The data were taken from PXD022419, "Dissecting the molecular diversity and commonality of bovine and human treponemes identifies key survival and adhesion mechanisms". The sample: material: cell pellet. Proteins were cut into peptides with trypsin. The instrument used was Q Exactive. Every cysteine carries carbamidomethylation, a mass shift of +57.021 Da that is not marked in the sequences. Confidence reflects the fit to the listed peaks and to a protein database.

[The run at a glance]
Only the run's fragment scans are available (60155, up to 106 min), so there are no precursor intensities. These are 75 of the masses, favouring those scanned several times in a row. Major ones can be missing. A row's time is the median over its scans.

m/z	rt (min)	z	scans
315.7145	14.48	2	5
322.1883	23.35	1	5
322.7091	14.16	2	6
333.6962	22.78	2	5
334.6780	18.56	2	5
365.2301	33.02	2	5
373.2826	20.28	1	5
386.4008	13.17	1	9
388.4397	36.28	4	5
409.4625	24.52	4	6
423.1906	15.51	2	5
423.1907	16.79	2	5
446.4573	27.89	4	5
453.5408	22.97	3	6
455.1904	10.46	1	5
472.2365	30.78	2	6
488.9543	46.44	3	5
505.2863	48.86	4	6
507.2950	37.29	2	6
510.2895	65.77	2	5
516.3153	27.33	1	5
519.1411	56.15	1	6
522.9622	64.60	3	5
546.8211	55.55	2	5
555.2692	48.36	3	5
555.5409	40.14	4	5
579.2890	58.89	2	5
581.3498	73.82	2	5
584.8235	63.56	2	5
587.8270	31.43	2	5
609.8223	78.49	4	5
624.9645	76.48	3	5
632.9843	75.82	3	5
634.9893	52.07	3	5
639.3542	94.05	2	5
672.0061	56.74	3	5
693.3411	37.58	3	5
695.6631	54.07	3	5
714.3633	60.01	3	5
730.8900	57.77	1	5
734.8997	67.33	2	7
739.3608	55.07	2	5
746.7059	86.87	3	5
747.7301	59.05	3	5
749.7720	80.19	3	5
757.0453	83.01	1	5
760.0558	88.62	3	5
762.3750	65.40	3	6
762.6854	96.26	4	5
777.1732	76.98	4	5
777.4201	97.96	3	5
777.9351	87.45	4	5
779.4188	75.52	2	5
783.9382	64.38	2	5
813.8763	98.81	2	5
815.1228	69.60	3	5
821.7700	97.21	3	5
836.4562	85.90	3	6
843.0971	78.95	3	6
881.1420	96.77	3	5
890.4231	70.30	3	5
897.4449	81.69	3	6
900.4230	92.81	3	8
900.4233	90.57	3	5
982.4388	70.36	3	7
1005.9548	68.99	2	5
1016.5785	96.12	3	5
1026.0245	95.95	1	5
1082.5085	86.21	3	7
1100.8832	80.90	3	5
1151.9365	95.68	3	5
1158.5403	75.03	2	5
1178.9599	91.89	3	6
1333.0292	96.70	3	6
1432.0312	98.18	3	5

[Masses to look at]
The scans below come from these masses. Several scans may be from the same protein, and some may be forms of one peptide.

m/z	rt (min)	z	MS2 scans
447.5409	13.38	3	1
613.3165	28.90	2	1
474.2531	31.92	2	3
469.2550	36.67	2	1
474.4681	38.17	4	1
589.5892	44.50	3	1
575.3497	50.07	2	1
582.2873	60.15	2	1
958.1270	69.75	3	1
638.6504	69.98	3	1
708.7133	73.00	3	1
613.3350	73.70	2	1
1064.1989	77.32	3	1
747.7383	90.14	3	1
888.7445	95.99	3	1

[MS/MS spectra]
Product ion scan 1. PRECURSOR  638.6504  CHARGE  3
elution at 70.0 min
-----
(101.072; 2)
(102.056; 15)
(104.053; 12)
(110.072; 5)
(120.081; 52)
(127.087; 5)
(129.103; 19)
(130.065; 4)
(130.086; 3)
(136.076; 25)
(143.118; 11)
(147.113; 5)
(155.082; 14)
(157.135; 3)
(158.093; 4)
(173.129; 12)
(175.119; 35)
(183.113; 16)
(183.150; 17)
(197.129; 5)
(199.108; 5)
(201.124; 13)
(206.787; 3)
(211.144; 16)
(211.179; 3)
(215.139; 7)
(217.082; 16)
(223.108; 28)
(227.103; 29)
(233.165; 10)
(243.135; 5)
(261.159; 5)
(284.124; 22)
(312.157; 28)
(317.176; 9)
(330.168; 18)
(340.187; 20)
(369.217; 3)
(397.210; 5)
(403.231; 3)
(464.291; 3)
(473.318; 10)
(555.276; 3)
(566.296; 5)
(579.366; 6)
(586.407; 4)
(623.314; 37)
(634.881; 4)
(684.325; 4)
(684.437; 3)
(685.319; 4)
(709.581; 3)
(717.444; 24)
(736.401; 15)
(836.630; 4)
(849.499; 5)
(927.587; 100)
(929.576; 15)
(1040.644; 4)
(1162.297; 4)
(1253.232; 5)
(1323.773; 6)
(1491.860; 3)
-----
Candidate: SYPIESQEMLLGYLDR
Match probability: 0.90
Annotation: 623.314 y5; 175.119 y1; 312.157 y5 2+; 223.108 a2; 136.076 Y immonium; 340.187 PIE internal; 102.056 E immonium; 736.401 y6; 104.053 M immonium; 566.296 y4; 849.499 y7; 158.093 y1-NH3; 684.325 PIESQE internal; 555.276 y9 2+; 403.231 y3; 101.072 Q immonium
Another precursor seems to contribute: ISEIFGPELPIMIGIKR/3 at m/z 638.37, with 201.124 b2; 330.168 b3; 473.318 y4; 586.407 y5; 717.444 y6; 927.587 y8

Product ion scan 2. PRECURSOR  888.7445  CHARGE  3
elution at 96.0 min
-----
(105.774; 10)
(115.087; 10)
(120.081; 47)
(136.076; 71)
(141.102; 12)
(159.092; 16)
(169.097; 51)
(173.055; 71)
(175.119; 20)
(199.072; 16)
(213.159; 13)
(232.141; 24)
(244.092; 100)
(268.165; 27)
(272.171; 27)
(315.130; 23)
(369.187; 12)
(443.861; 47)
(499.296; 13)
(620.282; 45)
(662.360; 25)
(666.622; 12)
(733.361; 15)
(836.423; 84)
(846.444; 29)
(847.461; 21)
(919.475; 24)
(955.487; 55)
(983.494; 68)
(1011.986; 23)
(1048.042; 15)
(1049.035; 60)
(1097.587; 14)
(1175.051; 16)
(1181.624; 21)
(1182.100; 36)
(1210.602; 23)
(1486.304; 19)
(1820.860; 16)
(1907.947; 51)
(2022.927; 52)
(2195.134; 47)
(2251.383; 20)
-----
Candidate: none found

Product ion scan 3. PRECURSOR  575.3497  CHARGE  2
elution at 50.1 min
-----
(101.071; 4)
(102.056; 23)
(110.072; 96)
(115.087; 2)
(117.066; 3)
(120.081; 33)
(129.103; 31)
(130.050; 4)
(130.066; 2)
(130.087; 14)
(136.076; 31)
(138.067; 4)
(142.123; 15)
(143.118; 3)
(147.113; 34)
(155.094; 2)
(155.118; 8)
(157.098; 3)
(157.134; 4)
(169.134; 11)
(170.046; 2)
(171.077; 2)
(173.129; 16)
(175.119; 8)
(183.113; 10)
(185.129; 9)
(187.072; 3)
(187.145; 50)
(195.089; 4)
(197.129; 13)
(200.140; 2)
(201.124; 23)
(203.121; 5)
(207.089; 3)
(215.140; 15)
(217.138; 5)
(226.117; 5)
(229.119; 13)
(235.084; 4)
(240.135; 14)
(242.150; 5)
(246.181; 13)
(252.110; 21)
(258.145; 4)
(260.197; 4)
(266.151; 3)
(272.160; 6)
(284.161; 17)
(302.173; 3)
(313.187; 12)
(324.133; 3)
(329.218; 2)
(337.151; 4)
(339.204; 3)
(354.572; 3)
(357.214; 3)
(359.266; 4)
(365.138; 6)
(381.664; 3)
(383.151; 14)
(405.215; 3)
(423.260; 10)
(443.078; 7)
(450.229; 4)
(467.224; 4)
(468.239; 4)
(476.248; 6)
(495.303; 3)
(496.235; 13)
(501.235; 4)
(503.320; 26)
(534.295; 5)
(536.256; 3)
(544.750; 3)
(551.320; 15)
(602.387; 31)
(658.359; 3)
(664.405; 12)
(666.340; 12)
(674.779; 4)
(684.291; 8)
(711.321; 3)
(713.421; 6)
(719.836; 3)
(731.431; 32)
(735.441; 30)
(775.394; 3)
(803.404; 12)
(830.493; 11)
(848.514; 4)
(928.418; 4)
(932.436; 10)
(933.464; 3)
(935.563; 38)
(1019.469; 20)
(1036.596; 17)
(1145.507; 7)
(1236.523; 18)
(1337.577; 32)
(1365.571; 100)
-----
Candidate: ITSIAIQYIK
Match probability: 0.99
Annotation: 187.145 a2; 935.563 y8; 147.113 y1; 129.103 y1-H2O; 136.076 Y immonium; 735.441 y6; 1036.596 y9; 284.161 b3-H2O; 551.320 y4; 215.140 b2; 130.087 y1-NH3; 197.129 b2-H2O; 313.187 AIQ internal; 664.405 y5; 423.260 y3; 272.160 SIA internal; 476.248 AIQY internal; 534.295 y4-NH3; 101.071 Q immonium; 260.197 y2; 405.215 IQY internal; 302.173 b3
Another precursor seems to contribute: HNMILGHESCGEVVEVGSLVK/4 at m/z 574.29, with 246.181 y2; 252.110 b2; 359.266 y3; 383.151 b3; 496.235 b4; 503.320 y5; 602.387 y6; 666.340 b6; 731.431 y7; 803.404 b7; 932.436 b8; 1019.469 b9; 1236.523 b11; 1365.571 b12

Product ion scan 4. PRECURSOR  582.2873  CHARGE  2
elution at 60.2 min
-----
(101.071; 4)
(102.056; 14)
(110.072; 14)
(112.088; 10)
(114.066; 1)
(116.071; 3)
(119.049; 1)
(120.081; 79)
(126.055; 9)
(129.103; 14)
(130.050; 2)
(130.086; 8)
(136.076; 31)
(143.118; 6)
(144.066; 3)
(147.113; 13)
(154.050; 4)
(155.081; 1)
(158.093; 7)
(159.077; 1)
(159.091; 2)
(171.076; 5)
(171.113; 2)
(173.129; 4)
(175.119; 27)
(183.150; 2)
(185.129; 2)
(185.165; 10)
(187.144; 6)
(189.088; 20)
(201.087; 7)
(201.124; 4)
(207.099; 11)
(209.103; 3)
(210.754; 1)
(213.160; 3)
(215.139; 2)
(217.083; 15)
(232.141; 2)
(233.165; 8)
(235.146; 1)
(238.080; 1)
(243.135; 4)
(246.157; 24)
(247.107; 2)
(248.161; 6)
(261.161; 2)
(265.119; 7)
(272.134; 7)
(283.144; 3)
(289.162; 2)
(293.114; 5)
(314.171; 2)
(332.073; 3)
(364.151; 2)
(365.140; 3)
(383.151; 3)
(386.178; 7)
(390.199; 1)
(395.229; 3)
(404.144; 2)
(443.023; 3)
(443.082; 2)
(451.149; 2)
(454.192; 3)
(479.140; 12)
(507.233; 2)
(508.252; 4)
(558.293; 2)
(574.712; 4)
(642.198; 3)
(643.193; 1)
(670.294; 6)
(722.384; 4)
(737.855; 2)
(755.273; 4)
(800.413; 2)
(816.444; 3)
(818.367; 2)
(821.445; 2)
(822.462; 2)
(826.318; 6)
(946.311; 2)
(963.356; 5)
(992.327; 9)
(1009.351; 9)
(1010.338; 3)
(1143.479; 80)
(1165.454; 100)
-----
Candidate: SEFLEYFTK
Match probability: 0.99
Annotation: 120.081 F immonium; 136.076 Y immonium; 189.088 a2; 217.083 b2; 129.103 y1-H2O; 102.056 E immonium; 147.113 y1; 130.086 y1-NH3; 248.161 y2; 395.229 y3; 558.293 y4; 364.151 b3; 800.413 y6

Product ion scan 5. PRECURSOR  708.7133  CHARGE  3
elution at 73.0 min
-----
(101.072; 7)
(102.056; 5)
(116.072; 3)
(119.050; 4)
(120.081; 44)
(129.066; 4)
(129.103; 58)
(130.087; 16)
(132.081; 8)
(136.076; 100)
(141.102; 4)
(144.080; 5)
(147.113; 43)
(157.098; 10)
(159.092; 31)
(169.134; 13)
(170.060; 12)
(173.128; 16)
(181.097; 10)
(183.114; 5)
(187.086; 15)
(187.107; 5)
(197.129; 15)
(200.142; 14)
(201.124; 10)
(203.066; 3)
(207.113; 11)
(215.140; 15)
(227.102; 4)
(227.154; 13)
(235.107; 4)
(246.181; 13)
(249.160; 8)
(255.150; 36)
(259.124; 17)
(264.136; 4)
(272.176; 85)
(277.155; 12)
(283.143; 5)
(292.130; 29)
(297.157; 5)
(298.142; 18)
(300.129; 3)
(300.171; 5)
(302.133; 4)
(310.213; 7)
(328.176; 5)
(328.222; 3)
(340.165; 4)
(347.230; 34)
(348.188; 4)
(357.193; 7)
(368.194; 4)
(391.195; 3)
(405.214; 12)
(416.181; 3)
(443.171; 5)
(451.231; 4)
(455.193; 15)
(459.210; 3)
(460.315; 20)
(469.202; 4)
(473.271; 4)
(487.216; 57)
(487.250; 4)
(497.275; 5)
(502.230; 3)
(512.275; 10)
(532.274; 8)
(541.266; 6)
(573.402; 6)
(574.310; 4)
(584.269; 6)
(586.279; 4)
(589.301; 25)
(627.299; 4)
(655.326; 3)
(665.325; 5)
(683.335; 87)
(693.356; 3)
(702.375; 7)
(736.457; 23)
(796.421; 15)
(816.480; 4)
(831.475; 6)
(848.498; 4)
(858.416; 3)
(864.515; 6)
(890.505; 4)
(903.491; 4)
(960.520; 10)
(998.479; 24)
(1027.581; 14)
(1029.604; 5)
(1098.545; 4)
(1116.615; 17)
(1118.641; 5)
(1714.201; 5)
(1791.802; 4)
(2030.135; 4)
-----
Candidate: ADKGDPVISDVYQYLITVK
Match probability: 0.98
Annotation: 136.076 Y immonium; 683.335 b7; 129.103 y1-H2O; 487.216 b5; 147.113 y1; 347.230 y3; 998.479 b10; 736.457 y6; 460.315 y4; 298.142 b3-NH3; 130.087 y1-NH3; 455.193 YQY internal; 796.421 b8; 1027.581 y8; 246.181 y2; 405.214 QYL internal; 960.520 y17-H2O 2+; 512.275 PVISD internal; 101.072 Q immonium; 310.213 PVI internal; 573.402 y5; 584.269 b6; 864.515 y7; 665.325 b7-H2O; 297.157 b3-H2O; 235.107 b5-H2O 2+; 469.202 b5-H2O; 302.133 SDV internal; 328.222 LIT internal; 391.195 VYQ internal

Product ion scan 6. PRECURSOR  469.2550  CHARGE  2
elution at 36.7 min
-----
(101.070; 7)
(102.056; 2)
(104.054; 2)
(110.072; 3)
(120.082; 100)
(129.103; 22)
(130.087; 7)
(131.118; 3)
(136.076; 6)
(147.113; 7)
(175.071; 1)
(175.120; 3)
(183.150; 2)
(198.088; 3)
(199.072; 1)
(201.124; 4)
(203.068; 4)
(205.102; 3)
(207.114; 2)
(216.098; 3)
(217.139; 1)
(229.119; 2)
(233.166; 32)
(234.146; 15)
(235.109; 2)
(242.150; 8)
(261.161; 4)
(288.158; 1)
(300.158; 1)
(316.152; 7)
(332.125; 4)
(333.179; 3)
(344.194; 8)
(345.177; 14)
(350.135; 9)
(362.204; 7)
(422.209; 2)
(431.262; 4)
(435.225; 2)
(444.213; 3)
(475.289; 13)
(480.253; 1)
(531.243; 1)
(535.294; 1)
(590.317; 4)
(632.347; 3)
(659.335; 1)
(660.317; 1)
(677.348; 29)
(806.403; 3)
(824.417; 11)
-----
Candidate: LFSDLQSK
Match probability: 0.99
Annotation: 120.082 F immonium; 233.166 a2; 677.348 y6; 129.103 y1-H2O; 234.146 y2; 345.177 y3-NH3; 475.289 y4; 824.417 y7; 350.135 FSD internal; 344.194 y3-H2O; 242.150 LQ internal; 147.113 y1; 101.070 Q immonium; 362.204 y3; 316.152 SDL internal; 130.087 y1-NH3; 590.317 y5; 261.161 b2; 332.125 FSD-H2O internal; 203.068 SD internal; 201.124 DL-CO internal; 806.403 y7-H2O; 444.213 SDLQ internal; 198.088 QS-H2O internal; 216.098 QS internal; 207.114 FS-CO internal; 235.109 FS internal; 229.119 DL internal; 659.335 y6-H2O; 660.317 y6-NH3; 175.071 SD-CO internal

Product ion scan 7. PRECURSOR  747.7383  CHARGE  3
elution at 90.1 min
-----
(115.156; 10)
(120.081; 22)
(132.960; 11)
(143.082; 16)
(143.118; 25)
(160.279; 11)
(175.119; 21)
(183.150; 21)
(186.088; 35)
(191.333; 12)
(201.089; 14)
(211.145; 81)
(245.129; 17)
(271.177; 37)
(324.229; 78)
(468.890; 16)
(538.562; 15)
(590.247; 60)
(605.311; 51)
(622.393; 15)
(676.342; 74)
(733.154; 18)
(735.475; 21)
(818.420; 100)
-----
Candidate: AGGIPLILPFTEDVAAAAEMVR
Match probability: 0.90
Annotation: 818.420 y8; 211.145 IP internal; 324.229 IPL internal; 676.342 y6; 590.247 PFTED internal; 605.311 y5; 186.088 b3; 120.081 F immonium; 175.119 y1; 183.150 IP-CO internal; 735.475 b8; 245.129 PF internal; 143.082 AA internal; 622.393 b7; 201.089 AE internal

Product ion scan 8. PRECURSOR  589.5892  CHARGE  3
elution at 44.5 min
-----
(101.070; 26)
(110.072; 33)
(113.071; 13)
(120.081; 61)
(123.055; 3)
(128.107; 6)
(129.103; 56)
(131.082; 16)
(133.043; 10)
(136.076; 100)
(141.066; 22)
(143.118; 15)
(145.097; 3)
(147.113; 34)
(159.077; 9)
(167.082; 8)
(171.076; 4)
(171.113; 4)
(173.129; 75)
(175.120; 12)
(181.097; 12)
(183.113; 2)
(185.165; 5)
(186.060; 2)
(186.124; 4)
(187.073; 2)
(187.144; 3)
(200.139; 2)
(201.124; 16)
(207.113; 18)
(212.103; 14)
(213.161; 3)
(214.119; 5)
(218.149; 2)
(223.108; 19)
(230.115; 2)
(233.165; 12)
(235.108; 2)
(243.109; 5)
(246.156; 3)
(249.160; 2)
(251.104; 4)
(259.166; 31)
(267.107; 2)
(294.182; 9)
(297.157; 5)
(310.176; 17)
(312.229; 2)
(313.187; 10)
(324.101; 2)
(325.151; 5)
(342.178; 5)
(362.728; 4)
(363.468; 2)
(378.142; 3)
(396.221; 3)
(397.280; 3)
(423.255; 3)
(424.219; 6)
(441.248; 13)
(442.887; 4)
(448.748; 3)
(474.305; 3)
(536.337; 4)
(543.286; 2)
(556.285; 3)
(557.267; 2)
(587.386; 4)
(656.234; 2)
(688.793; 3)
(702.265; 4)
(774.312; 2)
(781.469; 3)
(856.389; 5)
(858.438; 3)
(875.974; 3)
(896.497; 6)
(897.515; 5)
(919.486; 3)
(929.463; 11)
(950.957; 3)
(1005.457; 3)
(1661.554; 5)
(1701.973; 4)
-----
Candidate: GTAYCTQEHYDFFK
Match probability: 0.99
Annotation: 136.076 Y immonium; 120.081 F immonium; 129.103 y1-H2O; 147.113 y1; 110.072 H immonium; 101.070 Q immonium; 141.066 b2-H2O; 131.082 a2; 212.103 b3-H2O; 441.248 y3; 133.043 C(cam) immonium; 159.077 b2; 294.182 y2; 424.219 y3-NH3; 856.389 y6; 556.285 y4; 230.115 b3

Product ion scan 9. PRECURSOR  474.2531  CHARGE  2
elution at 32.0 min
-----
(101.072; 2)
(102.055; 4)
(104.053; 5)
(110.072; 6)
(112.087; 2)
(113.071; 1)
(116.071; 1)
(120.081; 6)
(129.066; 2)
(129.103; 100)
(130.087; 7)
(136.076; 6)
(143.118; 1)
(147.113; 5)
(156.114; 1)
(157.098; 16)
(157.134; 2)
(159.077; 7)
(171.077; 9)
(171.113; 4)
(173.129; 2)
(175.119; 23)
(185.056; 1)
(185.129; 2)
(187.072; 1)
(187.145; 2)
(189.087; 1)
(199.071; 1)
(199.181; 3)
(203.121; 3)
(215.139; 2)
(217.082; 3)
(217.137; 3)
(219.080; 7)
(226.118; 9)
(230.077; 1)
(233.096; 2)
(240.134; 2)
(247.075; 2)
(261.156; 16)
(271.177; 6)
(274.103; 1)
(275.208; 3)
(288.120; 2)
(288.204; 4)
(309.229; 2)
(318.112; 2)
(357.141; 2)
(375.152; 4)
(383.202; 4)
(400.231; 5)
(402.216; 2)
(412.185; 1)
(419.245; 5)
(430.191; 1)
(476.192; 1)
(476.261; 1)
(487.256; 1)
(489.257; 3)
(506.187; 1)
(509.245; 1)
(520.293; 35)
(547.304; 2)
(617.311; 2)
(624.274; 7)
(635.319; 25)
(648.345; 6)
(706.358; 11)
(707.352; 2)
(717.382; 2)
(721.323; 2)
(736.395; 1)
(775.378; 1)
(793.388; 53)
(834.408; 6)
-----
Candidate: LGETFPQR
Match probability: 0.90
Annotation: 175.119 y1; 648.345 y5; 120.081 F immonium; 834.408 y7; 400.231 y3; 383.202 y3-NH3; 102.055 E immonium; 171.113 b2; 547.304 y4; 101.072 Q immonium; 112.087 R-NH3 immonium; 143.118 a2
Another precursor seems to contribute: GVSADTMIR/2 at m/z 475.24, with 157.098 b2; 288.204 y2; 419.245 y3; 430.191 b5; 520.293 y4; 635.319 y5; 706.358 y6; 793.388 y7

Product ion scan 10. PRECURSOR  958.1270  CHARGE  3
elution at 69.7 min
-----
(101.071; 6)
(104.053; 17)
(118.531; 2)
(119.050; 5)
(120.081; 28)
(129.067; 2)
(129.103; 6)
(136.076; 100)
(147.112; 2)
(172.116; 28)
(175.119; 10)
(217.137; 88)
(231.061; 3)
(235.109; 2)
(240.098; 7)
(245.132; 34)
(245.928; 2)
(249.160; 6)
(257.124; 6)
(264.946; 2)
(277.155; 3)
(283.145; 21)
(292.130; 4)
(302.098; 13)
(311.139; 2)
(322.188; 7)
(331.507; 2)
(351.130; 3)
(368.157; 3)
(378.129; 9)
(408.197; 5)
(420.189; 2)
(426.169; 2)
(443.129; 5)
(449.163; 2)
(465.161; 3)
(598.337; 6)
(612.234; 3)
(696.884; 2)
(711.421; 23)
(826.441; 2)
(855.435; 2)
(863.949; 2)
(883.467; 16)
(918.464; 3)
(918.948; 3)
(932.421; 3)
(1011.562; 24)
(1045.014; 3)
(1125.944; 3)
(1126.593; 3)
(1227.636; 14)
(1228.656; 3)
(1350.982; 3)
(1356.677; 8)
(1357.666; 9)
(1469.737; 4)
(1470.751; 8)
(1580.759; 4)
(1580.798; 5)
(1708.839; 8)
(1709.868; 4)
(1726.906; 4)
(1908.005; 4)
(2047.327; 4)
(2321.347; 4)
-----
Candidate: MLYFDDAYQQQLETDKGDIYIFR
Match probability: 0.99
Annotation: 136.076 Y immonium; 217.137 a2; 245.132 b2; 120.081 F immonium; 1011.562 y8; 711.421 y5; 283.145 YF-CO internal; 104.053 M immonium; 883.467 y7; 1227.636 y10; 302.098 DDA internal; 175.119 y1; 378.129 FDD internal; 1356.677 y11; 1708.839 y14-NH3; 322.188 y2; 257.124 QQ internal; 598.337 y4; 249.160 LY-CO internal; 101.071 Q immonium; 1580.798 y13-NH3; 408.197 b3; 292.130 YQ internal; 918.464 y15-H2O 2+; 277.155 LY internal; 231.061 DD internal; 1126.593 y9; 465.161 DDAY internal; 826.441 y6; 426.169 YFD internal; 420.189 YQQ internal; 235.109 AY internal; 311.139 YF internal

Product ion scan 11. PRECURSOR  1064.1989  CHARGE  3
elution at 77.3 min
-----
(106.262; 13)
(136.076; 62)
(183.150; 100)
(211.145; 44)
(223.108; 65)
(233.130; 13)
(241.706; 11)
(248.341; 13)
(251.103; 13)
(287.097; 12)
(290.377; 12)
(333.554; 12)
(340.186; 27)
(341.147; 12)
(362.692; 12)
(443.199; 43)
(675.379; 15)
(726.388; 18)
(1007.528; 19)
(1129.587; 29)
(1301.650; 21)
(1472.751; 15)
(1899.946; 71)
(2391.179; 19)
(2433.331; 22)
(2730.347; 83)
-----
Candidate: SYPIESQEMLLGYLDREGFSVTQATLSR
Match probability: 0.60
Annotation: 183.150 PI-CO internal; 2730.347 y24; 1899.946 y17; 223.108 a2; 136.076 Y immonium; 211.145 PI internal; 340.186 PIE internal; 726.388 y13 2+; 675.379 y6; 251.103 b2

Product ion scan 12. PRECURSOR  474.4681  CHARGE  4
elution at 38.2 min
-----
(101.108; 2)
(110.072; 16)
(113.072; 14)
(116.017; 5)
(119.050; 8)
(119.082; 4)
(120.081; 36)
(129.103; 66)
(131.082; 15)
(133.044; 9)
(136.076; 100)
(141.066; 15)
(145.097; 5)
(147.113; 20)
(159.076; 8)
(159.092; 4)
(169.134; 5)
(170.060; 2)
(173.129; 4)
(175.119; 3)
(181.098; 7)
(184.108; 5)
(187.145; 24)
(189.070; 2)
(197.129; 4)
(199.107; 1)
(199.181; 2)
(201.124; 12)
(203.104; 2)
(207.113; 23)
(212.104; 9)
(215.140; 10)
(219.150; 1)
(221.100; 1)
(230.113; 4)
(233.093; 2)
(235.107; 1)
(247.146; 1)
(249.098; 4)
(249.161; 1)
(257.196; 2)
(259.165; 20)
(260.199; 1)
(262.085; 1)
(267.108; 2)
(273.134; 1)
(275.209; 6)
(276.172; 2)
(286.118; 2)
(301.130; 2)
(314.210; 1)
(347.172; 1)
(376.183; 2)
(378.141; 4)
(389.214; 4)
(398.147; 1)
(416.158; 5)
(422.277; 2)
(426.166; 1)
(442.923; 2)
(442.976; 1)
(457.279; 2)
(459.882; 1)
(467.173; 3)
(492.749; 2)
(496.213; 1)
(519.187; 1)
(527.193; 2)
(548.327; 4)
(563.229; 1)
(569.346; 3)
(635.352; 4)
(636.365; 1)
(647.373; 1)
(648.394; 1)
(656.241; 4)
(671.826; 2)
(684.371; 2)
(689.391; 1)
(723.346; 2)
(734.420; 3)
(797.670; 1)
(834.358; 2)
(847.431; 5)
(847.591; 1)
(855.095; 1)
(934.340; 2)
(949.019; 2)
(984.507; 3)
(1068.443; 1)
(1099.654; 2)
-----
Against scan 8, this peptide measures about 128.10 Da heavier. Shared peaks include that scan's b2, b3 and y1. Moved by the same mass: scan 8's y2 to 422.277 (y3 here), y3 to 569.346 (y4 here), y4 to 684.371 (y5 here), y6 to 984.507 (y7 here).
Candidate: GTAYCTQEHYDFFKK
Match probability: 0.99
Annotation: 136.076 Y immonium; 129.103 y1-H2O; 120.081 F immonium; 207.113 AY-CO internal; 147.113 y1; 110.072 H immonium; 131.082 a2; 141.066 b2-H2O; 212.104 b3-H2O; 133.044 C(cam) immonium; 159.076 b2; 275.209 y2; 847.431 y6; 416.158 HYD internal; 249.098 EH-H2O internal; 230.113 b3; 984.507 y7; 569.346 y4; 276.172 FK internal; 267.108 EH internal; 257.196 y2-H2O; 684.371 y5; 301.130 HY internal; 671.826 y10 2+; 101.108 K immonium; 492.749 y7 2+; 422.277 y3; 235.107 AY internal; 273.134 HY-CO internal; 496.213 TQEH internal; 262.085 CT internal; 519.187 CTQE internal; 563.229 HYDF internal; 426.166 YDF internal
Another precursor seems to contribute: TLVFVNQK/2 at m/z 474.78, with 215.140 b2; 314.210 b3; 389.214 y3; 635.352 y5; 734.420 y6

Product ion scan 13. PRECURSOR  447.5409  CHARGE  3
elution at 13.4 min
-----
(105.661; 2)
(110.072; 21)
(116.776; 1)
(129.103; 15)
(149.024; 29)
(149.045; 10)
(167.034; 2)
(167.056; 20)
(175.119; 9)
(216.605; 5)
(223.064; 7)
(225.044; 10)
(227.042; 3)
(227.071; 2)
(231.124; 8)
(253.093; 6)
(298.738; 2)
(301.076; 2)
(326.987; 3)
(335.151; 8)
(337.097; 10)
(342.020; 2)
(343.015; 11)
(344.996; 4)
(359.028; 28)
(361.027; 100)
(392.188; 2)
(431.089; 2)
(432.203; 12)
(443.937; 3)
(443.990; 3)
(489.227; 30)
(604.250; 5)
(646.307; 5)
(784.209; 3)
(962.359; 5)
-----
Candidate: IKHDQDDGPCR
Match probability: 0.99
Annotation: 489.227 y4; 110.072 H immonium; 432.203 y3; 175.119 y1; 335.151 y2; 216.605 y3 2+; 604.250 y5; 962.359 y8

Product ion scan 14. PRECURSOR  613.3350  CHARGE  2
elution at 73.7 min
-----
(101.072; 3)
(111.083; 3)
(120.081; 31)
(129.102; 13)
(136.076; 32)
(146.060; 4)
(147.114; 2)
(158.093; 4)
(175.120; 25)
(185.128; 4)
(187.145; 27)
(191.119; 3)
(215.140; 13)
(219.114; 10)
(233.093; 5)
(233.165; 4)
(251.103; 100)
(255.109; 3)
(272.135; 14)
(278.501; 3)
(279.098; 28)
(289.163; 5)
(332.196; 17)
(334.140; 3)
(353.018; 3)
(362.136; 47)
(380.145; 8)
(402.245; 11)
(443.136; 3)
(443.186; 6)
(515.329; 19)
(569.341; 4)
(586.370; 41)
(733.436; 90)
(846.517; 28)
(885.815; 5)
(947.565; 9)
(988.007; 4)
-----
Candidate: DYTLFALINR
Match probability: 0.99
Annotation: 251.103 a2; 733.436 y6; 362.136 b3-H2O; 586.370 y5; 136.076 Y immonium; 120.081 F immonium; 279.098 b2; 846.517 y7; 187.145 TL-CO internal; 175.120 y1; 515.329 y4; 332.196 LFA internal; 272.135 y2-NH3; 215.140 TL internal; 402.245 y3; 219.114 FA internal; 947.565 y8; 380.145 b3; 289.163 y2; 569.341 y5-NH3; 158.093 y1-NH3; 185.128 AL internal; 191.119 FA-CO internal

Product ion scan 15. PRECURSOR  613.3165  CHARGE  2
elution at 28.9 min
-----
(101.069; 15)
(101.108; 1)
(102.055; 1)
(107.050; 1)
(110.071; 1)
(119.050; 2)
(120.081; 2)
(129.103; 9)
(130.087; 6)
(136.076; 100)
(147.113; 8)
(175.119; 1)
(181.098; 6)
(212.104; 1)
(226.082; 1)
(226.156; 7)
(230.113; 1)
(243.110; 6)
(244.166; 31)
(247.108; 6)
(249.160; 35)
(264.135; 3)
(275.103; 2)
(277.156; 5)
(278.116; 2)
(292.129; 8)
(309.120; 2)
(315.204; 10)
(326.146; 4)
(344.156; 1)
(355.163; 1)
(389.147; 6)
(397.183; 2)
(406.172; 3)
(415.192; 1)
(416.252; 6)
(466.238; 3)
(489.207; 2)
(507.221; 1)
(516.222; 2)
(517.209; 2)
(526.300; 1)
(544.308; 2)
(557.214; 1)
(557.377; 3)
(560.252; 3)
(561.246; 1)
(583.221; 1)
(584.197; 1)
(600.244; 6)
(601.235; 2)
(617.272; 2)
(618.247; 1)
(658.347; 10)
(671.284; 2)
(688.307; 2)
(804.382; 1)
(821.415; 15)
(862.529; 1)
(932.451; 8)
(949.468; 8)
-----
Candidate: LYQYNQTAPK
Match probability: 0.99
Annotation: 136.076 Y immonium; 249.160 a2; 244.166 y2; 821.415 y7; 658.347 y6; 315.204 y3; 129.103 y1-H2O; 932.451 y8-NH3; 949.468 y8; 292.129 YQ internal; 147.113 y1; 226.156 y2-H2O; 243.110 NQ internal; 416.252 y4; 130.087 y1-NH3; 277.156 b2; 326.146 NQT-H2O internal; 466.238 y8-H2O 2+; 264.135 YQ-CO internal; 406.172 QYN internal; 544.308 y5; 278.116 YN internal; 804.382 y7-NH3; 212.104 QT-H2O internal; 526.300 y5-H2O; 230.113 QT internal; 101.108 K immonium; 507.221 YNQT internal; 415.192 NQTA internal; 344.156 NQT internal

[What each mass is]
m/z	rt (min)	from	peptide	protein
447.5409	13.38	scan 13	IKHDQDDGPCR	ntpR
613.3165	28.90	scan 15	LYQYNQTAPK	Erythromycin esterase family protein (A0A0B7GVQ1)
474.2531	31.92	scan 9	LGETFPQR	ntpR
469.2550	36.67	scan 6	LFSDLQSK	Erythromycin esterase family protein (A0A0B7GVQ1)
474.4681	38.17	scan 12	GTAYCTQEHYDFFKK	Erythromycin esterase family protein (A0A0B7GVQ1)
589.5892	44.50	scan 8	GTAYCTQEHYDFFK	Erythromycin esterase family protein (A0A0B7GVQ1)
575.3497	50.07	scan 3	ITSIAIQYIK	Erythromycin esterase family protein (A0A0B7GVQ1)
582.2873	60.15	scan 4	SEFLEYFTK	Erythromycin esterase family protein (A0A0B7GVQ1)
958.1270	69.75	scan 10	MLYFDDAYQQQLETDKGDIYIFR	Erythromycin esterase family protein (A0A0B7GVQ1)
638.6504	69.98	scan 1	SYPIESQEMLLGYLDR	argR
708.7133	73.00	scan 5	ADKGDPVISDVYQYLITVK	Erythromycin esterase family protein (A0A0B7GVQ1)
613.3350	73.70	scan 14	DYTLFALINR	Erythromycin esterase family protein (A0A0B7GVQ1)
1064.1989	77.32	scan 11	SYPIESQEMLLGYLDREGFSVTQATLSR (uncertain)	argR, if the peptide is right
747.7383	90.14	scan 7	AGGIPLILPFTEDVAAAAEMVR	ntpR
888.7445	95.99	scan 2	unassigned	-

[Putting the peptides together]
- Scans 3, 4, 5, 6, 8, 10, 12, 14 and 15: 9 peptides of Erythromycin esterase family protein (FUT82_07720, A0A0B7GVQ1, Treponema phagedenis). These scans cover residues 80-88, 128-152, 186-193, 233-242, 314-323, 342-364 and 382-400 of its 411 residues.
- Scans 7, 9 and 13: 3 peptides of gamma-glutamyl-gamma-aminobutyrate hydrolase (ntpR, A0A0B7H0V9, Treponema phagedenis). These scans cover residues 79-100, 126-133 and 181-191 of its 283 residues.